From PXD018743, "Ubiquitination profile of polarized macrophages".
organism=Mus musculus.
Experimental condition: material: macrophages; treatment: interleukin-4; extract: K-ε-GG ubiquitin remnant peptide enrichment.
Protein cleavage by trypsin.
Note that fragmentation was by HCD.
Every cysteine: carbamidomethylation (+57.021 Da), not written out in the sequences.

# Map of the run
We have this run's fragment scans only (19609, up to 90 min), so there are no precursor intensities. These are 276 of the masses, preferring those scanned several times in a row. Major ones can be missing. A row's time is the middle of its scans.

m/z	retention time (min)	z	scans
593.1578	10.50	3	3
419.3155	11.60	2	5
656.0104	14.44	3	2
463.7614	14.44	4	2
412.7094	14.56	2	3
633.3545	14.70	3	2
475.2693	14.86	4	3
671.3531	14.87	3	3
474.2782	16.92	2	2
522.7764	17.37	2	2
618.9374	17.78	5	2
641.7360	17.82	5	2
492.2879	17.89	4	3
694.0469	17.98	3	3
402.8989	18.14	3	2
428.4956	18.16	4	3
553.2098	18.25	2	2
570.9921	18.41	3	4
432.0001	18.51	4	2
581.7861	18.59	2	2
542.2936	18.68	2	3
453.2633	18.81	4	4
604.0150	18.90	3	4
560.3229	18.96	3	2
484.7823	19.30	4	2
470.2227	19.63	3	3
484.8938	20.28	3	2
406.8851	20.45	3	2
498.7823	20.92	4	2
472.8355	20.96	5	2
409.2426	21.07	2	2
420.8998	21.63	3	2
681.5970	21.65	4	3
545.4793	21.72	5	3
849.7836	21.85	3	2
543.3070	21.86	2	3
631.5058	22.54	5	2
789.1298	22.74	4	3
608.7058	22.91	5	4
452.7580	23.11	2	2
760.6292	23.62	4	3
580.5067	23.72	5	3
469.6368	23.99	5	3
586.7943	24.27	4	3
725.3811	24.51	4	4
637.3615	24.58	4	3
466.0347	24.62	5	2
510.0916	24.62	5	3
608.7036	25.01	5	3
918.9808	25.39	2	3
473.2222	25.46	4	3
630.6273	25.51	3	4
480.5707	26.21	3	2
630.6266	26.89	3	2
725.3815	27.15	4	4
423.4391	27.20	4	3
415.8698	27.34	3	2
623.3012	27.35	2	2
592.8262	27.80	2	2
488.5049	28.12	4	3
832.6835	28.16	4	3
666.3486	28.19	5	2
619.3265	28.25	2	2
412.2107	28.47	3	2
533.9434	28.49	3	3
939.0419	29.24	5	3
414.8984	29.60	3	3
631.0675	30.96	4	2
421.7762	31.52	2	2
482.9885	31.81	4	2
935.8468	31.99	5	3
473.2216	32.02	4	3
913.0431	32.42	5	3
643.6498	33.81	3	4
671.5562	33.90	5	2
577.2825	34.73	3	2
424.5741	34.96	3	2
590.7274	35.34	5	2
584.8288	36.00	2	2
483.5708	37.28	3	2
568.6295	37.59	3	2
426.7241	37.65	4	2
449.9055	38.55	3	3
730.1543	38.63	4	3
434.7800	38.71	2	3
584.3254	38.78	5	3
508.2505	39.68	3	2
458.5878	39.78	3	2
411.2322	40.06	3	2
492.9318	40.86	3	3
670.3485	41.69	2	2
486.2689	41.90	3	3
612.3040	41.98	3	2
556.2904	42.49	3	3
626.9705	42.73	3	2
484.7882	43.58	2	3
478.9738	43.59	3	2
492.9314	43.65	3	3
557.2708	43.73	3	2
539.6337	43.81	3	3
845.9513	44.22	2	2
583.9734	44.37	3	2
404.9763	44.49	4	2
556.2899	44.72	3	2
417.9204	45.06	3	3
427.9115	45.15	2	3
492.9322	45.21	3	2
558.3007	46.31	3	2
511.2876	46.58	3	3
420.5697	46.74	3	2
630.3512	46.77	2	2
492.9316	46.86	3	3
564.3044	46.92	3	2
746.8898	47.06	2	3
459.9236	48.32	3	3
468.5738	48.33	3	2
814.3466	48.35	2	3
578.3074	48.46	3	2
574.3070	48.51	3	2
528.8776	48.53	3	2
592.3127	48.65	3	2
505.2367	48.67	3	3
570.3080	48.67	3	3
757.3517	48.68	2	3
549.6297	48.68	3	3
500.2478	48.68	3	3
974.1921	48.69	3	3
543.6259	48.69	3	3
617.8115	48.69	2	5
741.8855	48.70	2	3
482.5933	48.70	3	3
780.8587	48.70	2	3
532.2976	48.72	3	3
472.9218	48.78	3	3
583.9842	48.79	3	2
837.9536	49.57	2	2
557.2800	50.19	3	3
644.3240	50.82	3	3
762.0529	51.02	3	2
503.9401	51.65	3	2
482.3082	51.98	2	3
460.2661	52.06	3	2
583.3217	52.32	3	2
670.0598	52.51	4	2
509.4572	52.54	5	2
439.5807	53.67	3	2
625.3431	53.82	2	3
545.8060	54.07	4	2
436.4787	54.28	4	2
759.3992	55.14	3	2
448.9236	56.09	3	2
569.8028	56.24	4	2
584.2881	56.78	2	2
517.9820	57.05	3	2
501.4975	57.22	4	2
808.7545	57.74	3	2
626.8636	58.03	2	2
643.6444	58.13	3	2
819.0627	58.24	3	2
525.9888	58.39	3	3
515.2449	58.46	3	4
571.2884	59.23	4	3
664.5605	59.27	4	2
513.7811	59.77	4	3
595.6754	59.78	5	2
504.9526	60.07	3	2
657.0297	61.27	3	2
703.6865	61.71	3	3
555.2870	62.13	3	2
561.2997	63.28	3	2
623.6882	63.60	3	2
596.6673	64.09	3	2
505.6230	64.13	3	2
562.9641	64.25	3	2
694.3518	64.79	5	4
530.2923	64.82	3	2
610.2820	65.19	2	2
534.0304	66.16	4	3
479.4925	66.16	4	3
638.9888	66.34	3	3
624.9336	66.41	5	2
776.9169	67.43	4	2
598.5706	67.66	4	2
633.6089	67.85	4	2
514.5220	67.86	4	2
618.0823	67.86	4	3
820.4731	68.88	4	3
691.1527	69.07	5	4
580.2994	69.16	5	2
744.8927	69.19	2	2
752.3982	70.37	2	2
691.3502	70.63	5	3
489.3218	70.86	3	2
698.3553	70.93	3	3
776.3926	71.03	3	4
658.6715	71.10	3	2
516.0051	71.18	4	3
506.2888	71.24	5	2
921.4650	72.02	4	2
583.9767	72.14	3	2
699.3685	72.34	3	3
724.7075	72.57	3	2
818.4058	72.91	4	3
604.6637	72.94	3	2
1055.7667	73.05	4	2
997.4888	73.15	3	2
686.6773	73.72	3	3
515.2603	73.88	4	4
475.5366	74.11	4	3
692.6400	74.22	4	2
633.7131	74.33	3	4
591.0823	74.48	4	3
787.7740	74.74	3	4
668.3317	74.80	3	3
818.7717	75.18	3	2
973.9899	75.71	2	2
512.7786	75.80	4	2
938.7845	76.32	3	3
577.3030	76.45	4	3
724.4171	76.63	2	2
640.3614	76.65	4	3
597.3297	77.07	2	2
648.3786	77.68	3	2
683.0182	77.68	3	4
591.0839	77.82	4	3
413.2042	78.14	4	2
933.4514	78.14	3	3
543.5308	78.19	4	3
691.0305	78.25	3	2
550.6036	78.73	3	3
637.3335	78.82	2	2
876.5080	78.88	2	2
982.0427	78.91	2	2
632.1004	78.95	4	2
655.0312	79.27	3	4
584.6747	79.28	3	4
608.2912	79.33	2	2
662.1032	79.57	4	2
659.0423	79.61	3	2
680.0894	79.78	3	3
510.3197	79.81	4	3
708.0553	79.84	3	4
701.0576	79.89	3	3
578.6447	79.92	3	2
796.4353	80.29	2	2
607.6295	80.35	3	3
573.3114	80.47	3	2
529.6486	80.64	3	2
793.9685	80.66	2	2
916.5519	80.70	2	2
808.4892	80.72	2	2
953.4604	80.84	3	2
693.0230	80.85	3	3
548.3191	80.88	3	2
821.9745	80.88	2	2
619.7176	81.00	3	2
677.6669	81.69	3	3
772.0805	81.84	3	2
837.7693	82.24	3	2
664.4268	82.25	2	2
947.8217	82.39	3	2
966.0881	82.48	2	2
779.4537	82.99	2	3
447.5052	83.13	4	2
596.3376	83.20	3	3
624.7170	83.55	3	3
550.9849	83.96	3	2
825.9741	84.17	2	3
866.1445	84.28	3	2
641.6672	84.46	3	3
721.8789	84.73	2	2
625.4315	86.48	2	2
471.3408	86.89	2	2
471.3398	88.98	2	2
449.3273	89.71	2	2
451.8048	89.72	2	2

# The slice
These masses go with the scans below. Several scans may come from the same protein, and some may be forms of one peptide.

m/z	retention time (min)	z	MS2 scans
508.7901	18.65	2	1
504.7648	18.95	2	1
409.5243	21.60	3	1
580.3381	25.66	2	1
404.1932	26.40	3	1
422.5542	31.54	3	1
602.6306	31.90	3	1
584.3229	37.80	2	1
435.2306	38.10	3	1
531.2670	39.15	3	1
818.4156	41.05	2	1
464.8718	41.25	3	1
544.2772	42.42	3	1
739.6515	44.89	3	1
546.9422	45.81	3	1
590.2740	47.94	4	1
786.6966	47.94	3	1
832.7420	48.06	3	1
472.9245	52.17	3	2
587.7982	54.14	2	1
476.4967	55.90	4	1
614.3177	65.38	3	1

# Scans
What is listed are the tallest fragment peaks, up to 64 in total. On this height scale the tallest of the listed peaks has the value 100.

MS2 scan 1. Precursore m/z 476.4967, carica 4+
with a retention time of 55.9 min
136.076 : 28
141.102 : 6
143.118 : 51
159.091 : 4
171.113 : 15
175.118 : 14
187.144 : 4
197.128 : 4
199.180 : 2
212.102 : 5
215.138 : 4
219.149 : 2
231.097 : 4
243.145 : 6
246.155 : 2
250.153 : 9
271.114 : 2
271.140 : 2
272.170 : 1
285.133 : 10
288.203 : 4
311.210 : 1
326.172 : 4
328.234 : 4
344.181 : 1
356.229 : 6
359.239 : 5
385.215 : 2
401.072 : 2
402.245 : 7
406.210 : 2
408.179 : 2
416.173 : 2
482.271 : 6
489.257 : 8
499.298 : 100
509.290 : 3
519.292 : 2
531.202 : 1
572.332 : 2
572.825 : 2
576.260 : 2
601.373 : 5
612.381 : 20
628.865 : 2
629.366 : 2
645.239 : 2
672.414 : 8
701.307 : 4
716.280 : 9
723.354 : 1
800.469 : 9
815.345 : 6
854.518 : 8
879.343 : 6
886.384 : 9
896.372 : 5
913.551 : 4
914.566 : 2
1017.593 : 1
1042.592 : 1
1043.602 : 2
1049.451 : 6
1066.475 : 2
Interpreted peaks: 175.12 (y1 +R); 288.20 (y2 +I); 402.25 (y3 +N); 499.30 (y4 +P); 250.15 (y4 2+); 612.38 (y5 +I); 854.52 (y6 +K(+114.04)); 509.29 (y7 2+ +Y); 171.11 (b2 +AV); 701.31 (b6); 815.35 (b7 +N); 408.18 (b7 2+); 886.38 (b8 +A); 1049.45 (b9 +Y); 385.22 (y3-NH3); 482.27 (y4-NH3); 143.12 (a2); 212.10 (int PN); 285.13 (int FH); 328.23 (int K(+114.04)I-CO); 356.23 (int K(+114.04)I); 406.21 (int YK(+114.04)); 416.17 (int FHM); 519.29 (int YK(+114.04)I); 531.20 (int FHMD); 136.08 (imm Y)
Best hit: AVFHMDNAYK(+114.04)IPNIR (almost certain, 99%)
Protein: Xanthine dehydrogenase/oxidase (Xdh, Q00519)

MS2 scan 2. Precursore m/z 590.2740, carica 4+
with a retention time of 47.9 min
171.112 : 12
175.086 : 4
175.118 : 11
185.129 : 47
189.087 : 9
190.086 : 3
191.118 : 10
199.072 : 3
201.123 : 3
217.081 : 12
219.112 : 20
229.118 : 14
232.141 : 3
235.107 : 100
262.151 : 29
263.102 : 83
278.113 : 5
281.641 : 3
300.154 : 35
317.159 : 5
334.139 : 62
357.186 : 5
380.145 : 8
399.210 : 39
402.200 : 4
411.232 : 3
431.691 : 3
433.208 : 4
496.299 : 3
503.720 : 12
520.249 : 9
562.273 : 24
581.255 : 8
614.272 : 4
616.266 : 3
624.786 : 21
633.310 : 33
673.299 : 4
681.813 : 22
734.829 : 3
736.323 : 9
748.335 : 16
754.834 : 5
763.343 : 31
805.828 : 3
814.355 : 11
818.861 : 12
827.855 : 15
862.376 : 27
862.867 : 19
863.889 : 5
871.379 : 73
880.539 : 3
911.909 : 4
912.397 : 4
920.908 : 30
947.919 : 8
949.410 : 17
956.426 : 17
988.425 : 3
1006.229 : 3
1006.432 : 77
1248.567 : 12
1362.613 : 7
Interpreted peaks: 175.12 (y1 +R); 262.15 (y2 +S); 399.21 (y3 +H); 562.27 (y4 +Y); 281.64 (y4 2+); 633.31 (y5 +A); 317.16 (y5 2+); 748.34 (y6 +D); 862.38 (y7 +N); 431.69 (y7 2+); 949.41 (y8 +S); 1006.43 (y9 +G); 503.72 (y9 2+); 1248.57 (y10 +K(+114.04)); 624.79 (y10 2+); 1362.61 (y11 +N); 681.81 (y11 2+); 763.34 (y12 2+ +Y); 827.86 (y13 2+ +E); 871.38 (y14 2+ +S); 581.26 (y14 3+); 920.91 (y15 2+ +V); 614.27 (y15 3+); 956.43 (y16 2+ +A); 185.13 (b2 +AL); 300.15 (b3 +D); 988.43 (y9-H2O); 616.27 (y10-NH3 2+); 673.30 (y11-NH3 2+); 754.83 (y12-NH3 2+); 818.86 (y13-H2O 2+); 862.87 (y14-NH3 2+); 911.91 (y15-H2O 2+); 912.40 (y15-NH3 2+); 947.92 (y16-NH3 2+); 171.11 (int AV); 189.09 (int SE-CO); 191.12 (int FA-CO); 199.07 (int SE-H2O); 201.12 (int LD-CO); 217.08 (int SE); 219.11 (int FA); 229.12 (int LD); 235.11 (int AY); 263.10 (int DF); 278.11 (int YN); 334.14 (int DFA); 357.19 (int NK(+114.04)); 380.15 (int SEY); 433.21 (int DFAV); 520.25 (int YNK(+114.04))
Best hit: ALDFAVSEYNK(+114.04)GSNDAYHSR (almost certain, 99%)
Protein: Cystatin-C (Cst3, P21460)

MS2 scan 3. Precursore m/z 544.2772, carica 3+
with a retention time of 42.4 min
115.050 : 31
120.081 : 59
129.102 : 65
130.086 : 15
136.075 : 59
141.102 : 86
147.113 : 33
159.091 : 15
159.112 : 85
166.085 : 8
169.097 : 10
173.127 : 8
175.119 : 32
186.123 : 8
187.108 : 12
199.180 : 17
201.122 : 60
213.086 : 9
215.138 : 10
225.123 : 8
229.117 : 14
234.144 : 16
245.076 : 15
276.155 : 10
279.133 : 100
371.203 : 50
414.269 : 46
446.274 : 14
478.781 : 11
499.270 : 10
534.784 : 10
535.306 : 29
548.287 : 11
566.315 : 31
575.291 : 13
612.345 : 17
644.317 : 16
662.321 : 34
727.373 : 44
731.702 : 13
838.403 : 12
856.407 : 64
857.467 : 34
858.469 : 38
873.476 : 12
Interpreted peaks: 147.11 (y1 +K); 234.14 (y2 +S); 371.20 (y3 +H); 612.35 (y5 +IQ); 727.37 (y6 +D); 856.41 (y7 +E); 575.29 (b4); 662.32 (b5 +S); 129.10 (y1-H2O); 130.09 (y1-NH3); 838.40 (y7-H2O); 644.32 (b5-H2O); 120.08 (imm F)
Best hit: K(+114.04)ANFSLEDIQHSK (almost certain, 99%)
Protein: 3-keto-steroid reductase/17-beta-hydroxysteroid dehydrogenase 7 (Hsd17b7, O88736)

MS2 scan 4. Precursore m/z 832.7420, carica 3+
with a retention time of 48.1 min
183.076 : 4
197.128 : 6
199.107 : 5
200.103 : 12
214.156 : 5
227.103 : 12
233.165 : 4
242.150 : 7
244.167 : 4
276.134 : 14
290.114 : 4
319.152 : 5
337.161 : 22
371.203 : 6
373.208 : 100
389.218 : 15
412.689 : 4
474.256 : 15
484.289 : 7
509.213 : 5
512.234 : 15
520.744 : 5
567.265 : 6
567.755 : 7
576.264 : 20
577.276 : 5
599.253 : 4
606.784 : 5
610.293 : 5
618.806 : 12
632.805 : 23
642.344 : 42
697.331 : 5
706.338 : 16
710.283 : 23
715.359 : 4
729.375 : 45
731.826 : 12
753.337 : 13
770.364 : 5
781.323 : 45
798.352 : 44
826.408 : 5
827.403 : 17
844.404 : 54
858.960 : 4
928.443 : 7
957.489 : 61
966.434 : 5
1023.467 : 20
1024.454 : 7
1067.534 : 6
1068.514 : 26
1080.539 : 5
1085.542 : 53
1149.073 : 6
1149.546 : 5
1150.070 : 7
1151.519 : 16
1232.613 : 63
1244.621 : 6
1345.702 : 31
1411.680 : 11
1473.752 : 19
Interpreted peaks: 373.21 (y3 +PEK); 474.26 (y4 +T); 642.34 (y6 +PA); 729.38 (y7 +S); 844.40 (y8 +D); 957.49 (y9 +L); 1085.54 (y10 +Q); 1232.61 (y11 +F); 1345.70 (y12 +L); 1473.75 (y13 +Q); 1080.54 (y19 2+); 1149.07 (y20 2+ +H); 200.10 (b2 +AQ); 337.16 (b3 +H); 509.21 (b5 +GD); 710.28 (b7 +SN); 781.32 (b8 +A); 1023.47 (b9 +K(+114.04)); 512.23 (b9 2+); 1151.52 (b10 +Q); 576.26 (b10 2+); 632.81 (b11 2+ +L); 1411.68 (b12 +F); 706.34 (b12 2+); 770.36 (b13 2+ +Q); 1067.53 (y10-H2O); 1068.51 (y10-NH3); 183.08 (b2-NH3); 319.15 (b3-H2O); 290.11 (b6-NH3 2+); 567.27 (b10-H2O 2+); 567.76 (b10-NH3 2+); 697.33 (b12-H2O 2+); 199.11 (int TP); 214.16 (int QL-CO); 227.10 (int PE); 242.15 (int QL); 276.13 (int FQ); 371.20 (int K(+114.04)Q); 389.22 (int QLF); 484.29 (int K(+114.04)QL)
Best hit: AQHGDSNAK(+114.04)QLFQLDSPATPEK (almost certain, 99%)
Protein: Xanthine dehydrogenase/oxidase (Xdh, Q00519)

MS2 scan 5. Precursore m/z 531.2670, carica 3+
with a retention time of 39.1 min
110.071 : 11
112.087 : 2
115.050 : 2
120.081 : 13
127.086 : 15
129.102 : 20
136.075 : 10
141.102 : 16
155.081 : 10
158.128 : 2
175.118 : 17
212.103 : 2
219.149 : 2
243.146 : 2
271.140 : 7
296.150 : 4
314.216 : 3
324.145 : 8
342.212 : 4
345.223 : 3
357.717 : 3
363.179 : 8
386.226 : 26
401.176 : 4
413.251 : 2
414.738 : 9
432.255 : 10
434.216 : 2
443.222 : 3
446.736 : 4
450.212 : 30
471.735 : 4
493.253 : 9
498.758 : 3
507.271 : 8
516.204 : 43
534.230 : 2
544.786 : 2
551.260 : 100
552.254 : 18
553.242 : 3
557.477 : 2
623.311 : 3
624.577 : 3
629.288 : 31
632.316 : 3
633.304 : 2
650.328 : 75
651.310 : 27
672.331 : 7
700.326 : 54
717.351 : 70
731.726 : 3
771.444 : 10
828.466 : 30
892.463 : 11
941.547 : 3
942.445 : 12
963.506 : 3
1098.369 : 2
Interpreted peaks: 175.12 (y1 +R); 363.18 (y3 +GM); 450.21 (y4 +S); 551.26 (y5 +T); 650.33 (y6 +V); 892.46 (y7 +K(+114.04)); 446.74 (y7 2+); 963.51 (y8 +A); 401.18 (b3 +RED); 516.20 (b4 +D); 629.29 (b5 +I); 700.33 (b6 +A); 471.74 (b7 2+ +K(+114.04)); 534.23 (y5-NH3); 632.32 (y6-H2O); 633.30 (y6-NH3); 672.33 (a6); 314.22 (int K(+114.04)V-CO); 342.21 (int K(+114.04)V); 413.25 (int AK(+114.04)V); 112.09 (imm R-NH3)
Best hit: REDDIAK(+114.04)VTSGMR (almost certain, 99%)
Protein: Xanthine dehydrogenase/oxidase (Xdh, Q00519)

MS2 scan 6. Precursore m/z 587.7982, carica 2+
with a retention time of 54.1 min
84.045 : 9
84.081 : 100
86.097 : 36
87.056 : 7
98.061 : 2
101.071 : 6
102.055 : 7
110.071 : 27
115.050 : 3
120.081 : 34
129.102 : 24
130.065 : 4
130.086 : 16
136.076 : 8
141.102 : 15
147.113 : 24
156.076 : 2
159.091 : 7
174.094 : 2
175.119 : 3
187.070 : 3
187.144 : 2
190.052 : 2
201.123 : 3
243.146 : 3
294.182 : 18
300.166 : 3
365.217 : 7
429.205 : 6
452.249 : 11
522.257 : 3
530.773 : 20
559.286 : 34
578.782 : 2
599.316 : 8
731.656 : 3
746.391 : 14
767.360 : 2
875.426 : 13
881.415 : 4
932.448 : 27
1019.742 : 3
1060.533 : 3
Interpreted peaks: 147.11 (y1 +K); 294.18 (y2 +F); 365.22 (y3 +A); 452.25 (y4 +S); 599.32 (y5 +F); 746.39 (y6 +F); 875.43 (y7 +E); 932.45 (y8 +G); 300.17 (b2 +K(+114.04)G); 429.21 (b3 +E); 881.42 (b7); 129.10 (y1-H2O); 130.09 (y1-NH3); 84.05 (imm E-H2O); 84.08 (imm K-NH3); 102.06 (imm E); 120.08 (imm F)
Best hit: K(+114.04)GEFFSAFK (almost certain, 99%)
Protein: Xanthine dehydrogenase/oxidase (Xdh, Q00519)

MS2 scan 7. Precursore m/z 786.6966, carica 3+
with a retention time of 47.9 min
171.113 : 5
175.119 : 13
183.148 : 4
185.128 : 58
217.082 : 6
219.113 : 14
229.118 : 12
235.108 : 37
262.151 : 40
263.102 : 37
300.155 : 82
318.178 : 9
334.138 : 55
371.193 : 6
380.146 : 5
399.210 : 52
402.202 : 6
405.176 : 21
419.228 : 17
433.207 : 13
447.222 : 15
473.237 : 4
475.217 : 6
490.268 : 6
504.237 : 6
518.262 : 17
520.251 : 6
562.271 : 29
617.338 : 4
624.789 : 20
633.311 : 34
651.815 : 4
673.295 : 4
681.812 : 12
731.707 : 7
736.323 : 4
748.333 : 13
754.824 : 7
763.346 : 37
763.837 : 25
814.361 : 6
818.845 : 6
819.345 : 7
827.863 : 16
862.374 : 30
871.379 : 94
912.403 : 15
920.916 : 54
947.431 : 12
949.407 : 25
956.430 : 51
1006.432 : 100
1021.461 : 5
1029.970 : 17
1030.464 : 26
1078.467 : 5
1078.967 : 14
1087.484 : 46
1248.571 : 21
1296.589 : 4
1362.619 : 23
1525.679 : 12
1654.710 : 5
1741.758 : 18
The same neutral mass as scan 2, at another charge and at about the same time. Recurring here: that scan's y10 2+, y11, y11 2+, y12 2+, y13 2+, y14 2+, y15 2+ and y16 2+.
Interpreted peaks: 175.12 (y1 +R); 262.15 (y2 +S); 399.21 (y3 +H); 562.27 (y4 +Y); 633.31 (y5 +A); 748.33 (y6 +D); 862.37 (y7 +N); 949.41 (y8 +S); 475.22 (y8 2+); 1006.43 (y9 +G); 1248.57 (y10 +K(+114.04)); 624.79 (y10 2+); 1362.62 (y11 +N); 681.81 (y11 2+); 1525.68 (y12 +Y); 763.35 (y12 2+); 1654.71 (y13 +E); 827.86 (y13 2+); 1741.76 (y14 +S); 871.38 (y14 2+); 920.92 (y15 2+ +V); 956.43 (y16 2+ +A); 1029.97 (y17 2+ +F); 1087.48 (y18 2+ +D); 185.13 (b2 +AL); 300.16 (b3 +D); 447.22 (b4 +F); 518.26 (b5 +A); 617.34 (b6 +V); 673.30 (y11-NH3 2+); 754.82 (y12-NH3 2+); 818.85 (y13-H2O 2+); 819.35 (y13-NH3 2+); 912.40 (y15-NH3 2+); 947.43 (y16-H2O 2+); 1021.46 (y17-NH3 2+); 1078.47 (y18-H2O 2+); 1078.97 (y18-NH3 2+); 419.23 (a4); 490.27 (a5); 171.11 (int AV); 217.08 (int SE); 219.11 (int FA); 229.12 (int LD); 235.11 (int AY); 263.10 (int DF); 318.18 (int FAV); 334.14 (int DFA); 380.15 (int SEY); 433.21 (int DFAV); 520.25 (int YNK(+114.04)); 1030.46 (y17 2+ isotope)
Best hit: ALDFAVSEYNK(+114.04)GSNDAYHSR (almost certain, 99%)
Protein: Cystatin-C (Cst3, P21460)

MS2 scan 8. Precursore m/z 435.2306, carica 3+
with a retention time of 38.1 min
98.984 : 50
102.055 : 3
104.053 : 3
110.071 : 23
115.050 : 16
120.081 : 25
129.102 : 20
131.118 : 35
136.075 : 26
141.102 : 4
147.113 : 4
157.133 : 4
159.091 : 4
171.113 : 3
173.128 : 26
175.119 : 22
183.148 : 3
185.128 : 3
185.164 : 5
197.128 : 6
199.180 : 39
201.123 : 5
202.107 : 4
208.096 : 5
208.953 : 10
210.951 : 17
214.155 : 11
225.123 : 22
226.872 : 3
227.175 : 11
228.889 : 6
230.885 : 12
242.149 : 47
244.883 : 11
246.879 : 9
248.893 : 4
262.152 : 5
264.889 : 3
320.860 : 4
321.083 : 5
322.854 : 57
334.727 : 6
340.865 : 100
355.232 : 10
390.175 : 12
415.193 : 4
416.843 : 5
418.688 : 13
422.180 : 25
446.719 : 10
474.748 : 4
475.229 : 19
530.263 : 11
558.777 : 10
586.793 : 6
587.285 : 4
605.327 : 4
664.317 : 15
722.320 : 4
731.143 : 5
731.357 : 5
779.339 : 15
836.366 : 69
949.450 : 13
Interpreted peaks: 175.12 (y1 +R); 262.15 (y2 +S); 422.18 (y3 +C); 664.32 (y4 +K(+114.04)); 779.34 (y5 +D); 390.18 (y5 2+); 836.37 (y6 +G); 418.69 (y6 2+); 949.45 (y7 +I); 475.23 (y7 2+); 242.15 (b2 +LQ); 355.23 (b3 +L); 586.79 (y9-H2O 2+); 587.29 (y9-NH3 2+); 225.12 (b2-NH3); 214.16 (a2); 415.19 (int GDK(+114.04))
Best hit: LQLIGDK(+114.04)CSR (almost certain, 99%)
Protein: FYVE, RhoGEF and PH domain-containing protein 2 (Fgd2, Q8BY35)

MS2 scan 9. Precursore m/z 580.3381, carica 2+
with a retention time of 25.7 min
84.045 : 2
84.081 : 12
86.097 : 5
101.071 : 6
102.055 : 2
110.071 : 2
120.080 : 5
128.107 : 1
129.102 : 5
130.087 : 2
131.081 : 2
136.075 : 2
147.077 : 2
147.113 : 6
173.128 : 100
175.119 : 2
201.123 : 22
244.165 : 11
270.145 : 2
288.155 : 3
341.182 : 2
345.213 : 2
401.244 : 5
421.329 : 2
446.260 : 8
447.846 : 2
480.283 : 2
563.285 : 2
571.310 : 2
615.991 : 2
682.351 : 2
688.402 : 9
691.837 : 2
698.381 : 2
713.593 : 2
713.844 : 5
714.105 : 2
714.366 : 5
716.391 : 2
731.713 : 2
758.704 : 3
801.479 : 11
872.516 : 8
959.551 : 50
Interpreted peaks: 147.11 (y1 +K); 244.17 (y2 +P); 345.21 (y3 +T); 446.26 (y4 +T); 688.40 (y5 +K(+114.04)); 801.48 (y6 +L); 401.24 (y6 2+); 872.52 (y7 +A); 959.55 (y8 +S); 480.28 (y8 2+); 201.12 (b2 +TV); 288.16 (b3 +S); 129.10 (y1-H2O); 130.09 (y1-NH3); 270.15 (b3-H2O); 341.18 (b4-H2O); 173.13 (a2); 84.08 (imm K-NH3); 86.10 (imm L/I)
Best hit: TVSALK(+114.04)TTPK (almost certain, 99%)
Protein: Xanthine dehydrogenase/oxidase (Xdh, Q00519)

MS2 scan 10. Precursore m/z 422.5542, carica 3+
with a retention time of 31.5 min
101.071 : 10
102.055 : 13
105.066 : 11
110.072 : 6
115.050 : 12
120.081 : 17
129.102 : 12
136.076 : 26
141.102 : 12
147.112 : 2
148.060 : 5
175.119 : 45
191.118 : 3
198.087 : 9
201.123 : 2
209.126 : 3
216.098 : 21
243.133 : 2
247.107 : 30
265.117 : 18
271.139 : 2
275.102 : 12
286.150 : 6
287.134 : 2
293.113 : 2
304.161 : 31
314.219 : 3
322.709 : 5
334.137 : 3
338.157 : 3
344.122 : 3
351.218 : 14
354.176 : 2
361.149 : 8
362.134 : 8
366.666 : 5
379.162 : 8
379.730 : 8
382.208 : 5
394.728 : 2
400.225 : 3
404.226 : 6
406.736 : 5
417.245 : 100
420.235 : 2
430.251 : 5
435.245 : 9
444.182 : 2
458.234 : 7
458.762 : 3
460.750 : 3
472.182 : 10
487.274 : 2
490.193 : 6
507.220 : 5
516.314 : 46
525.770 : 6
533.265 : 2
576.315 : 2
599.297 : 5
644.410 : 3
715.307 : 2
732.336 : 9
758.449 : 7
Interpreted peaks: 175.12 (y1 +R); 304.16 (y2 +E); 417.25 (y3 +L); 209.13 (y3 2+); 516.31 (y4 +V); 758.45 (y5 +K(+114.04)); 379.73 (y5 2+); 487.27 (y7 2+ +SQ); 293.11 (b2 +EY); 286.15 (y2-H2O); 287.13 (y2-NH3); 435.25 (y6-NH3 2+); 275.10 (b2-H2O); 362.13 (b3-H2O); 490.19 (b4-H2O); 732.34 (b5-H2O); 366.67 (b5-H2O 2+); 102.06 (a1); 265.12 (a2); 198.09 (int SQ-H2O); 216.10 (int SQ); 243.13 (int LE); 361.15 (int YSQ-H2O); 379.16 (int YSQ); 458.23 (int SQK(+114.04)); 101.07 (imm Q); 136.08 (imm Y)
Best hit: EYSQK(+114.04)VLER (almost certain, 99%)
Protein: Tetratricopeptide repeat protein 9C (Ttc9c, Q810A3)

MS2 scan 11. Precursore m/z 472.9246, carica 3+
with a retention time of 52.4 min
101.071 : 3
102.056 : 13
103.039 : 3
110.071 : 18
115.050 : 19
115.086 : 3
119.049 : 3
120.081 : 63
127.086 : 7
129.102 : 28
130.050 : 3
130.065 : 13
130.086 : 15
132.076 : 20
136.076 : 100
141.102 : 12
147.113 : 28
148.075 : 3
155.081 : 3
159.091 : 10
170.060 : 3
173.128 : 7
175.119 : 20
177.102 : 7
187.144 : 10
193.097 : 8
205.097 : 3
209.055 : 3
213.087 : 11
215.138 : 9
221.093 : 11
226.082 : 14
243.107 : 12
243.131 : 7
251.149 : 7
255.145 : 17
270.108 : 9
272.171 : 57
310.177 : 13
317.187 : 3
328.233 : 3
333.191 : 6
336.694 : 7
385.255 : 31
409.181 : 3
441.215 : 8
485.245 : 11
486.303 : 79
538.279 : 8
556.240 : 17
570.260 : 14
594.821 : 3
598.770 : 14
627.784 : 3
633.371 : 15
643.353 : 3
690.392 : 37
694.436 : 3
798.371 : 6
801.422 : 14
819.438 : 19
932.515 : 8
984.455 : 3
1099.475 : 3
Interpreted peaks: 175.12 (y1 +R); 272.17 (y2 +P); 385.26 (y3 +L); 486.30 (y4 +T); 633.37 (y5 +F); 317.19 (y5 2+); 690.39 (y6 +G); 819.44 (y7 +E); 932.52 (y8 +L); 243.11 (b2 +NQ); 485.25 (b3 +K(+114.04)); 255.15 (y2-NH3); 336.69 (y6-H2O 2+); 801.42 (y7-H2O); 643.35 (y10-NH3 2+); 226.08 (b2-NH3); 177.10 (int GF-CO); 187.14 (int TL-CO); 205.10 (int GF); 215.14 (int TL); 101.07 (imm Q); 102.06 (imm E); 120.08 (imm F)
Best hit: NQK(+114.04)LEGFTLPR (almost certain, 99%)
Protein: Xanthine dehydrogenase/oxidase (Xdh, Q00519)

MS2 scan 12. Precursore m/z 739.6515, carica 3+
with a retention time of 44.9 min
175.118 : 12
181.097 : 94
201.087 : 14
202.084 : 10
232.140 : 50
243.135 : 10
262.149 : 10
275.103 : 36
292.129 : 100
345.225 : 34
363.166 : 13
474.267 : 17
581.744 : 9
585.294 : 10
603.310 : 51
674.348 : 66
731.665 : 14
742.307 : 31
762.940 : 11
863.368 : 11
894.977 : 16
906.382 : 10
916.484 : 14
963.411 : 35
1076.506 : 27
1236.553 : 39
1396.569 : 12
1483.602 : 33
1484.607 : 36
Interpreted peaks: 175.12 (y1 +R); 232.14 (y2 +G); 345.23 (y3 +L); 474.27 (y4 +E); 603.31 (y5 +E); 674.35 (y6 +A); 916.48 (y7 +K(+114.04)); 1076.51 (y8 +C); 1236.55 (y9 +C); 1396.57 (y10 +C); 1483.60 (y11 +S); 742.31 (y11 2+); 863.37 (y13 2+ +LE); 963.41 (y15 2+ +AE); 292.13 (b2 +YQ); 363.17 (b3 +A); 585.29 (y5-H2O); 275.10 (b2-NH3); 201.09 (int AE); 243.14 (int EL); 1484.61 (y11 isotope)
Best hit: YQAELESCCCK(+114.04)AEELGR (almost certain, 99%)
Protein: Mitochondrial potassium channel ATP-binding subunit (Abcb8, Q9CXJ4)

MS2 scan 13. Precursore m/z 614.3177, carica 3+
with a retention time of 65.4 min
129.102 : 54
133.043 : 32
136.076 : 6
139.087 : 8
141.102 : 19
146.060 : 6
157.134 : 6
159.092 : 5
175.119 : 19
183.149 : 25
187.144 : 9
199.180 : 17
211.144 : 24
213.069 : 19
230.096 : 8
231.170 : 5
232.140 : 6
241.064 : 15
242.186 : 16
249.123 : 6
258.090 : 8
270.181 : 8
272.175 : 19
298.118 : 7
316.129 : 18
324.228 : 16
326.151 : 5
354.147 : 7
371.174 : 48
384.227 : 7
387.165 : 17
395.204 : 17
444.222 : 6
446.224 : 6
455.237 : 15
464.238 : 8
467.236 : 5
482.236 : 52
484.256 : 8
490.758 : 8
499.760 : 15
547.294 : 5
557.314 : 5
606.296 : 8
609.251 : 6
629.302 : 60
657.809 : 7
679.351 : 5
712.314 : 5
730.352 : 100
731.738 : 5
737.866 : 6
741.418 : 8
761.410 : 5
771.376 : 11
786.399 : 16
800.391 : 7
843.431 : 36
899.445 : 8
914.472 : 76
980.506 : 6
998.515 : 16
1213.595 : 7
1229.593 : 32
Interpreted peaks: none made
Best hit: unidentified

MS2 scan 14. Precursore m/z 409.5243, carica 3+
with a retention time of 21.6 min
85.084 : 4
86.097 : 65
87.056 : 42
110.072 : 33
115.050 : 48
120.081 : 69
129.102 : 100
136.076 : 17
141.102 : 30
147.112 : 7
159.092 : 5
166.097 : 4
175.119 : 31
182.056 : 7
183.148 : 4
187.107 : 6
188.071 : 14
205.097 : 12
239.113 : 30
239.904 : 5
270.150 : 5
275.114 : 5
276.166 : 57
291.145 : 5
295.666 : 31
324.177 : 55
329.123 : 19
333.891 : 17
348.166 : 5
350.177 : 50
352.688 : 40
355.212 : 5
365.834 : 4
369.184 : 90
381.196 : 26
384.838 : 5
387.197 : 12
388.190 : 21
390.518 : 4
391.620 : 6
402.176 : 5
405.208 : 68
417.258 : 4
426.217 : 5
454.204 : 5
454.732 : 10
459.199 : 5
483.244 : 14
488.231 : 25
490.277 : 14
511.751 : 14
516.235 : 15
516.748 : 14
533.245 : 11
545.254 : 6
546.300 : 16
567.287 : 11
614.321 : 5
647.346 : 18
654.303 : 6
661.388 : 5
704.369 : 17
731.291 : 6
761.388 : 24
Interpreted peaks: 175.12 (y1 +R); 276.17 (y2 +T); 405.21 (y3 +E); 647.35 (y4 +K(+114.04)); 324.18 (y4 2+); 704.37 (y5 +G); 352.69 (y5 2+); 761.39 (y6 +G); 381.20 (y6 2+); 454.73 (y7 2+ +F); 483.24 (y8 2+ +G); 511.75 (y9 2+ +G); 387.20 (y3-H2O); 402.18 (b5-CH4SO); 459.20 (b6-CH4SO); 388.19 (prec-CH4SO 3+); 120.08 (imm F)
Best hit: M(+15.99)GGGFGGK(+114.04)ETR (almost certain, 99%)
Protein: Xanthine dehydrogenase/oxidase (Xdh, Q00519)

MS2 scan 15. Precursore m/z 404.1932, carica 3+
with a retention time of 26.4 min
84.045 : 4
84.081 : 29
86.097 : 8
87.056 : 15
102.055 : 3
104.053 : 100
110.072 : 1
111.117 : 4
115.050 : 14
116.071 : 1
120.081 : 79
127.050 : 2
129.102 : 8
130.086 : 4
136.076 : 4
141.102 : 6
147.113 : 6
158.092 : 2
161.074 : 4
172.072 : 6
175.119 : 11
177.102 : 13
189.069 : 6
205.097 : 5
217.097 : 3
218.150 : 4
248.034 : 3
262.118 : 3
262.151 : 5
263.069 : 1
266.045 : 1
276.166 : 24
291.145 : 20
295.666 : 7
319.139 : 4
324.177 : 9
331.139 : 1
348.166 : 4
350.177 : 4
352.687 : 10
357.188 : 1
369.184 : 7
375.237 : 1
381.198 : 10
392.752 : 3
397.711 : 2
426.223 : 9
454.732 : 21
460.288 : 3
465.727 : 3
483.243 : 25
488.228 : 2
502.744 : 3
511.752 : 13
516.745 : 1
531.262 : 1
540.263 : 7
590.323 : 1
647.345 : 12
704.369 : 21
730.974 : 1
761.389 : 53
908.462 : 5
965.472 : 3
Relative to scan 14, this peptide measures about 15.99 Da lighter. The peaks in common include scan 14's y4 2+, y5, y5 2+, y6, y6 2+, y7 2+, y8 2+ and y9 2+.
Interpreted peaks: 175.12 (y1 +R); 276.17 (y2 +T); 647.35 (y4 +K(+114.04)E); 324.18 (y4 2+); 704.37 (y5 +G); 352.69 (y5 2+); 761.39 (y6 +G); 381.20 (y6 2+); 908.46 (y7 +F); 454.73 (y7 2+); 965.47 (y8 +G); 483.24 (y8 2+); 511.75 (y9 2+ +G); 540.26 (y10 2+ +G); 189.07 (b2 +MG); 158.09 (y1-NH3); 502.74 (y9-H2O 2+); 531.26 (y10-H2O 2+); 161.07 (a2); 87.06 (int GG-CO); 115.05 (int GG); 172.07 (int GGG); 177.10 (int GF-CO); 205.10 (int GF); 262.12 (int GGF); 319.14 (int GGGF); 357.19 (int GGK(+114.04)); 84.05 (imm E-H2O); 102.06 (imm E); 104.05 (imm M); 120.08 (imm F)
Best hit: MGGGFGGK(+114.04)ETR (almost certain, 99%)
Protein: Xanthine dehydrogenase/oxidase (Xdh, Q00519)

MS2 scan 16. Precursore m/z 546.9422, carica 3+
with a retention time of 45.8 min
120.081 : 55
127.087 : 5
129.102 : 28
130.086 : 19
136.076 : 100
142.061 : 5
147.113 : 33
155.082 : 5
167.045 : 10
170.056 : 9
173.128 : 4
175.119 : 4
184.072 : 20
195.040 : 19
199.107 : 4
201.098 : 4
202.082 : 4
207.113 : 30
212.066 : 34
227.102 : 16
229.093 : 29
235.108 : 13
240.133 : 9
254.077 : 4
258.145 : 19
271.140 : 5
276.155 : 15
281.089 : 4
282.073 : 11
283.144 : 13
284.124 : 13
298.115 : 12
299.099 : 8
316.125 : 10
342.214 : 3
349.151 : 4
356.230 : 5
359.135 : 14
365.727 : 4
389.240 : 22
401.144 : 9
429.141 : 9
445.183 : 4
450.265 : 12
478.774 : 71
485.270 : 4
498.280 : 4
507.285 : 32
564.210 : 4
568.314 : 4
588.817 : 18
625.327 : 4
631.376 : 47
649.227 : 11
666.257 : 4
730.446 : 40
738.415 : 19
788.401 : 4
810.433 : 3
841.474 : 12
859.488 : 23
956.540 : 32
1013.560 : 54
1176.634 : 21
Interpreted peaks: 147.11 (y1 +K); 276.16 (y2 +E); 389.24 (y3 +I); 631.38 (y4 +K(+114.04)); 730.45 (y5 +V); 365.73 (y5 2+); 859.49 (y6 +E); 956.54 (y7 +P); 478.77 (y7 2+); 1013.56 (y8 +G); 507.29 (y8 2+); 1176.63 (y9 +Y); 588.82 (y9 2+); 229.09 (b2 +NN); 316.13 (b3 +S); 129.10 (y1-H2O); 130.09 (y1-NH3); 258.15 (y2-H2O); 841.47 (y6-H2O); 498.28 (y8-H2O 2+); 212.07 (b2-NH3); 298.12 (b3-H2O); 299.10 (b3-NH3); 445.18 (b4-H2O); 666.26 (b6-NH3); 201.10 (a2); 127.09 (int GP-CO); 155.08 (int GP); 184.07 (int NS-H2O); 199.11 (int PE-CO); 202.08 (int NS); 207.11 (int SF-CO); 227.10 (int PE); 235.11 (int SF); 284.12 (int GPE); 342.21 (int VK(+114.04)); 349.15 (int NSF); 356.23 (int K(+114.04)I); 485.27 (int K(+114.04)IE); 810.43 (int PEVK(+114.04)IE); 120.08 (imm F); 136.08 (imm Y)
Best hit: NNSFYGPEVK(+114.04)IEK (almost certain, 99%)
Protein: Xanthine dehydrogenase/oxidase (Xdh, Q00519)

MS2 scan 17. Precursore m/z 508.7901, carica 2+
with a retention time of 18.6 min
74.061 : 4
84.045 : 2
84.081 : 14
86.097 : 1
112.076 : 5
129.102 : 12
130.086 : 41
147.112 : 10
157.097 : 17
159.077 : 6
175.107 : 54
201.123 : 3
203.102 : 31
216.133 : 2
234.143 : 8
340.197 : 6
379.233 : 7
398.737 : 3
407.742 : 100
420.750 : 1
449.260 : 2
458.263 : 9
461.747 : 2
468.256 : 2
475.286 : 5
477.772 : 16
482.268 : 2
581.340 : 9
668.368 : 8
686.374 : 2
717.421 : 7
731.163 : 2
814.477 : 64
Interpreted peaks: 147.11 (y1 +K); 234.14 (y2 +S); 475.29 (y4 +QL); 717.42 (y5 +K(+114.04)); 814.48 (y6 +P); 407.74 (y6 2+); 458.26 (y7 2+ +T); 203.10 (b2 +TT); 129.10 (y1-H2O); 130.09 (y1-NH3); 216.13 (y2-H2O); 398.74 (y6-H2O 2+); 449.26 (y7-H2O 2+); 74.06 (a1); 175.11 (a2); 201.12 (int LS); 340.20 (int PK(+114.04)); 468.26 (int PK(+114.04)Q); 581.34 (int PK(+114.04)QL); 668.37 (int PK(+114.04)QLS); 84.05 (imm Q-NH3); 84.08 (imm K-NH3); 86.10 (imm L/I)
Best hit: TTPK(+114.04)QLSK (almost certain, 99%)
Protein: Xanthine dehydrogenase/oxidase (Xdh, Q00519)

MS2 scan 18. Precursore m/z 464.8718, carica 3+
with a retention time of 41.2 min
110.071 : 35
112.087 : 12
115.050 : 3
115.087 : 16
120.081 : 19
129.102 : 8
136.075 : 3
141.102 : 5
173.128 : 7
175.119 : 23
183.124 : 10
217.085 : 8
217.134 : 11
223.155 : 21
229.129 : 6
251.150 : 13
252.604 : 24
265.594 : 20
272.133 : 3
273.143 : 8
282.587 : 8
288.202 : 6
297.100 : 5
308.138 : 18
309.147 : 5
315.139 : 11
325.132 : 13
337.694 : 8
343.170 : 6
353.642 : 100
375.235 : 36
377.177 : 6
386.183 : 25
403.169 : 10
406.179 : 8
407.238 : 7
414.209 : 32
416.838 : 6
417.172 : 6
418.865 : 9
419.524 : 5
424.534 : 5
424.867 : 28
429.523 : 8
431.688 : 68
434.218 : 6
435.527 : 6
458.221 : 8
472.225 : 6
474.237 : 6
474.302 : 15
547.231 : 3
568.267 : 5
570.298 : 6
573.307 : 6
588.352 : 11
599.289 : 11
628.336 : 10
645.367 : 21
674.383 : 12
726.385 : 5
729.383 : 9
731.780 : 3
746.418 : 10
Interpreted peaks: none made
Best hit: not identified

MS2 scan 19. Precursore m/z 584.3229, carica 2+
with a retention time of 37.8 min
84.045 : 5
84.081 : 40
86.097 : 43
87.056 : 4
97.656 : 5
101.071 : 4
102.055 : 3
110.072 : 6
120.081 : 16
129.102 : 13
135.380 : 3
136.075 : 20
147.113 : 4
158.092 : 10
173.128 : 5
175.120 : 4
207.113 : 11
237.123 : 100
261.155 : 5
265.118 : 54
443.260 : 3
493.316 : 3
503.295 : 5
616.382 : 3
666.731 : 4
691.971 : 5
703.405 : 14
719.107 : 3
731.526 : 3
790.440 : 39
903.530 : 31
Interpreted peaks: 147.11 (y1 +K); 261.16 (y2 +N); 503.30 (y3 +K(+114.04)); 616.38 (y4 +L); 703.41 (y5 +S); 790.44 (y6 +S); 903.53 (y7 +L); 265.12 (b2 +TY); 129.10 (y1-H2O); 443.26 (y7-H2O 2+); 237.12 (a2); 84.08 (imm K-NH3); 86.10 (imm L/I); 87.06 (imm N); 136.08 (imm Y)
Best hit: TYLSSLK(+114.04)NK (almost certain, 99%)
Protein: FYVE, RhoGEF and PH domain-containing protein 2 (Fgd2, Q8BY35)

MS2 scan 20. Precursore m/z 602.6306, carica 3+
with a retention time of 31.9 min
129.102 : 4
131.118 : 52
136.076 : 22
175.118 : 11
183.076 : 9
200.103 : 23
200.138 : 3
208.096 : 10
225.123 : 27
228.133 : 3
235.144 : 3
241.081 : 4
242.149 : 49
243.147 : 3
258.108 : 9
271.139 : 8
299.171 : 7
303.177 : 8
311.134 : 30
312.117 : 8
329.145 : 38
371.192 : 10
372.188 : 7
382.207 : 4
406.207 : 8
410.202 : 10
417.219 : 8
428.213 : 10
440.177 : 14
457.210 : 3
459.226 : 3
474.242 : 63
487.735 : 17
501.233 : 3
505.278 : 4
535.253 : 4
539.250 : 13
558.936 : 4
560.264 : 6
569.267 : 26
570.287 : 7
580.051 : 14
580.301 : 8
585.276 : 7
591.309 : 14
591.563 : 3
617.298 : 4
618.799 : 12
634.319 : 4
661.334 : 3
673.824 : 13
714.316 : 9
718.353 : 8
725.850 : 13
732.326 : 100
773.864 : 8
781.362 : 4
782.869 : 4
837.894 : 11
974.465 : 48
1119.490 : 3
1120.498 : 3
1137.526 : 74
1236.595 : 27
Interpreted peaks: 175.12 (y1 +R); 303.18 (y2 +Q); 417.22 (y3 +N); 474.24 (y4 +G); 732.33 (y6 +EE); 974.47 (y7 +K(+114.04)); 487.74 (y7 2+); 1137.53 (y8 +Y); 569.27 (y8 2+); 1236.60 (y9 +V); 618.80 (y9 2+); 718.35 (y11 2+ +AQ); 782.87 (y12 2+ +E); 242.15 (b2 +LQ); 371.19 (b3 +E); 570.29 (b5 +AQ); 457.21 (y4-NH3); 585.28 (y5-H2O); 714.32 (y6-H2O); 1120.50 (y8-NH3); 560.26 (y8-H2O 2+); 673.82 (y10-H2O 2+); 773.86 (y12-H2O 2+); 837.89 (y13-H2O 2+); 225.12 (b2-NH3); 200.10 (int AQ); 200.14 (int QV-CO); 228.13 (int QV); 258.11 (int QE); 299.17 (int AQV); 311.13 (int QEA-H2O); 329.15 (int QEA); 372.19 (int K(+114.04)E); 406.21 (int YK(+114.04)); 428.21 (int EAQV); 501.23 (int K(+114.04)EE); 505.28 (int VYK(+114.04)); 535.25 (int YK(+114.04)E); 634.32 (int VYK(+114.04)E); 136.08 (imm Y)
Best hit: LQEAQVYK(+114.04)EEGNQR (almost certain, 99%)
Protein: Tetratricopeptide repeat protein 9C (Ttc9c, Q810A3)

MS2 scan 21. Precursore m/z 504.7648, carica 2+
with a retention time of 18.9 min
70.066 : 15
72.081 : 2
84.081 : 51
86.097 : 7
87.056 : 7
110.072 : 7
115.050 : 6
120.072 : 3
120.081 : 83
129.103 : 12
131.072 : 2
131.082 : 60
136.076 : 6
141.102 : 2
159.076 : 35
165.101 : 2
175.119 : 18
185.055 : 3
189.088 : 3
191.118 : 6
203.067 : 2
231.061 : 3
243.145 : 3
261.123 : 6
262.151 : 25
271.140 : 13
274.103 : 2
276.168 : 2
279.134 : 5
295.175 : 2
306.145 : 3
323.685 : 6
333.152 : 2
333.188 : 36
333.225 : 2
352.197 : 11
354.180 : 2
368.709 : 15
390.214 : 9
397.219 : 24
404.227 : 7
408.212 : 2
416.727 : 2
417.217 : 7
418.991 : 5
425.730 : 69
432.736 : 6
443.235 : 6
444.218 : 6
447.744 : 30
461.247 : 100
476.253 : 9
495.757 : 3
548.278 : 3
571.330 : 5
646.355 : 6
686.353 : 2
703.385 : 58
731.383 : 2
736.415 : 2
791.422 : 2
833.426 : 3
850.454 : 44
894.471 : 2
Interpreted peaks: 175.12 (y1 +R); 262.15 (y2 +S); 333.19 (y3 +A); 461.25 (y4 +Q); 703.39 (y5 +K(+114.04)); 352.20 (y5 2+); 850.45 (y6 +F); 425.73 (y6 2+); 159.08 (b2 +SA); 306.15 (b3 +F); 548.28 (b4 +K(+114.04)); 443.24 (y4-H2O); 444.22 (y4-NH3); 686.35 (y5-NH3); 833.43 (y6-NH3); 416.73 (y6-H2O 2+); 417.22 (y6-NH3 2+); 131.08 (a2); 495.76 (prec-H2O 2+); 390.21 (int FK(+114.04)); 120.08 (imm F)
Best hit: SAFK(+114.04)QASR (almost certain, 99%)
Protein: Xanthine dehydrogenase/oxidase (Xdh, Q00519)

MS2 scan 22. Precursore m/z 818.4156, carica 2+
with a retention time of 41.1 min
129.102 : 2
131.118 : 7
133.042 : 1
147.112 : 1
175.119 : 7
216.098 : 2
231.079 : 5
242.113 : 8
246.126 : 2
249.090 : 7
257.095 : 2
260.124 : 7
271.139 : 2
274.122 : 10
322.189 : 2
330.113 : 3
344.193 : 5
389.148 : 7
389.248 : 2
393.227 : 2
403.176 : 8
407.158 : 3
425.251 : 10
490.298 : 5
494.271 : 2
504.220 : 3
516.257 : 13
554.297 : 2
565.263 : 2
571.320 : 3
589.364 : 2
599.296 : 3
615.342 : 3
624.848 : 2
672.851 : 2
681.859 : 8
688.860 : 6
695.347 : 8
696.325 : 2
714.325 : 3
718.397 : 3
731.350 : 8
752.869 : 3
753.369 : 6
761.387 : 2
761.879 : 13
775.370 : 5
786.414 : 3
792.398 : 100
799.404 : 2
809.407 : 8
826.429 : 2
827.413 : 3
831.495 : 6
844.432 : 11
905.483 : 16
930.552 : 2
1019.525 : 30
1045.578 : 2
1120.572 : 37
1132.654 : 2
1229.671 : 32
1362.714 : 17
Interpreted peaks: 175.12 (y1 +R); 322.19 (y2 +F); 393.23 (y3 +A); 494.27 (y4 +T); 695.35 (y6 +SN); 792.40 (y7 +P); 905.48 (y8 +L); 1019.53 (y9 +N); 1120.57 (y10 +T); 1362.71 (y11 +K(+114.04)); 681.86 (y11 2+); 761.88 (y12 2+ +C); 274.12 (b2 +IC); 516.26 (b3 +K(+114.04)); 731.35 (b5 +TN); 844.43 (b6 +L); 775.37 (y7-NH3); 672.85 (y11-H2O 2+); 752.87 (y12-H2O 2+); 599.30 (b4-H2O); 714.33 (b5-NH3); 826.43 (b6-H2O); 827.41 (b6-NH3); 246.13 (a2); 809.41 (prec-H2O 2+); 216.10 (int TN); 344.19 (int K(+114.04)T); 403.18 (int CK(+114.04)); 504.22 (int CK(+114.04)T); 571.32 (int K(+114.04)TNL); 133.04 (imm C(cam)); 753.37 (y12-H2O 2+ isotope)
Best hit: ICK(+114.04)TNLPSNTAFR (almost certain, 99%)
Protein: Xanthine dehydrogenase/oxidase (Xdh, Q00519)

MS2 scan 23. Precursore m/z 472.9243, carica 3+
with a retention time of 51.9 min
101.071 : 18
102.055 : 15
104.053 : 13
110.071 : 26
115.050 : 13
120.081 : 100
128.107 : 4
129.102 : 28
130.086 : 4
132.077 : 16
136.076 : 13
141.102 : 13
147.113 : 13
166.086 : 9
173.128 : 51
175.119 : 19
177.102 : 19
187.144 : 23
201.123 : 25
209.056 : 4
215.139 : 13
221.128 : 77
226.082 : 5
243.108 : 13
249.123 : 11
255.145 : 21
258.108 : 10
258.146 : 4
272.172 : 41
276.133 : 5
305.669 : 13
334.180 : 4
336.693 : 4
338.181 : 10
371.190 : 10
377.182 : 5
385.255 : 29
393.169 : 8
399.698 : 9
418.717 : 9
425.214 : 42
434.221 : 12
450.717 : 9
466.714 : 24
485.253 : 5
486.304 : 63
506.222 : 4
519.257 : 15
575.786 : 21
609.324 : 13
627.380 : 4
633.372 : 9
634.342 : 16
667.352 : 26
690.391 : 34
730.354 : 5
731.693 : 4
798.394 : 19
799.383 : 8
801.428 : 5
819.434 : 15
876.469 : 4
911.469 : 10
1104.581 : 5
The same precursor as scan 11 and at about the same time. The peaks in common include scan 11's b2, y1, y2, y3, y4, y5, y6 and y7.
Interpreted peaks: 175.12 (y1 +R); 272.17 (y2 +P); 385.26 (y3 +L); 486.30 (y4 +T); 633.37 (y5 +F); 690.39 (y6 +G); 819.43 (y7 +E); 243.11 (b2 +NQ); 255.15 (y2-NH3); 336.69 (y6-H2O 2+); 801.43 (y7-H2O); 226.08 (b2-NH3); 101.07 (imm Q); 102.06 (imm E); 120.08 (imm F)
Best hit: NQK(+114.04)LEGFTLPR (almost certain, 99%)
Protein: Xanthine dehydrogenase/oxidase (Xdh, Q00519)

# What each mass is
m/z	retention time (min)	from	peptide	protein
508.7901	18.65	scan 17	TTPK(+114.04)QLSK	Xdh
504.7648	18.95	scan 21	SAFK(+114.04)QASR	Xdh
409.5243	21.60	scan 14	M(+15.99)GGGFGGK(+114.04)ETR	Xdh
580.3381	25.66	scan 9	TVSALK(+114.04)TTPK	Xdh
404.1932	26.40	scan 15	MGGGFGGK(+114.04)ETR	Xdh
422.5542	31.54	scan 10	EYSQK(+114.04)VLER	Ttc9c
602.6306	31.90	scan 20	LQEAQVYK(+114.04)EEGNQR	Ttc9c
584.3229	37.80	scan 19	TYLSSLK(+114.04)NK	Fgd2
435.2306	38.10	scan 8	LQLIGDK(+114.04)CSR	Fgd2
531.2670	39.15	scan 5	REDDIAK(+114.04)VTSGMR	Xdh
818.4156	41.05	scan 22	ICK(+114.04)TNLPSNTAFR	Xdh
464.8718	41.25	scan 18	unassigned	-
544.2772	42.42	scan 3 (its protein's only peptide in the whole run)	K(+114.04)ANFSLEDIQHSK	Hsd17b7 (rests on one peptide)
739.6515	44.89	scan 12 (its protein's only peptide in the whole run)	YQAELESCCCK(+114.04)AEELGR	Abcb8 (rests on one peptide)
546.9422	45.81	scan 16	NNSFYGPEVK(+114.04)IEK	Xdh
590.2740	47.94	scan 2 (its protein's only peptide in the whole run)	ALDFAVSEYNK(+114.04)GSNDAYHSR	Cst3 (rests on one peptide)
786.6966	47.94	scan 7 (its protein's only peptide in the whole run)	ALDFAVSEYNK(+114.04)GSNDAYHSR	Cst3 (rests on one peptide)
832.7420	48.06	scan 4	AQHGDSNAK(+114.04)QLFQLDSPATPEK	Xdh
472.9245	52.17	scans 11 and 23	NQK(+114.04)LEGFTLPR	Xdh
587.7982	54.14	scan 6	K(+114.04)GEFFSAFK	Xdh
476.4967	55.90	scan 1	AVFHMDNAYK(+114.04)IPNIR	Xdh
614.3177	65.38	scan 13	unassigned	-

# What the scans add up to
- Scans 1, 4, 5, 6, 9, 11, 14, 15, 16, 17, 21, 22 and 23: 11 peptides of Xanthine dehydrogenase/oxidase (Xdh, Q00519). These scans cover residues 416-441, 465-478, 707-719, 797-807, 884-898, 903-915, 959-969 and 1286-1307 of its 1335 residues.
- Scans 8 and 19: 2 peptides of FYVE, RhoGEF and PH domain-containing protein 2 (Fgd2, Q8BY35). These scans cover residues 70-78 and 551-560 of its 655 residues.
- Scans 10 and 20: 2 peptides of Tetratricopeptide repeat protein 9C (Ttc9c, Q810A3). These scans cover residues 5-18 and 95-103 of its 171 residues.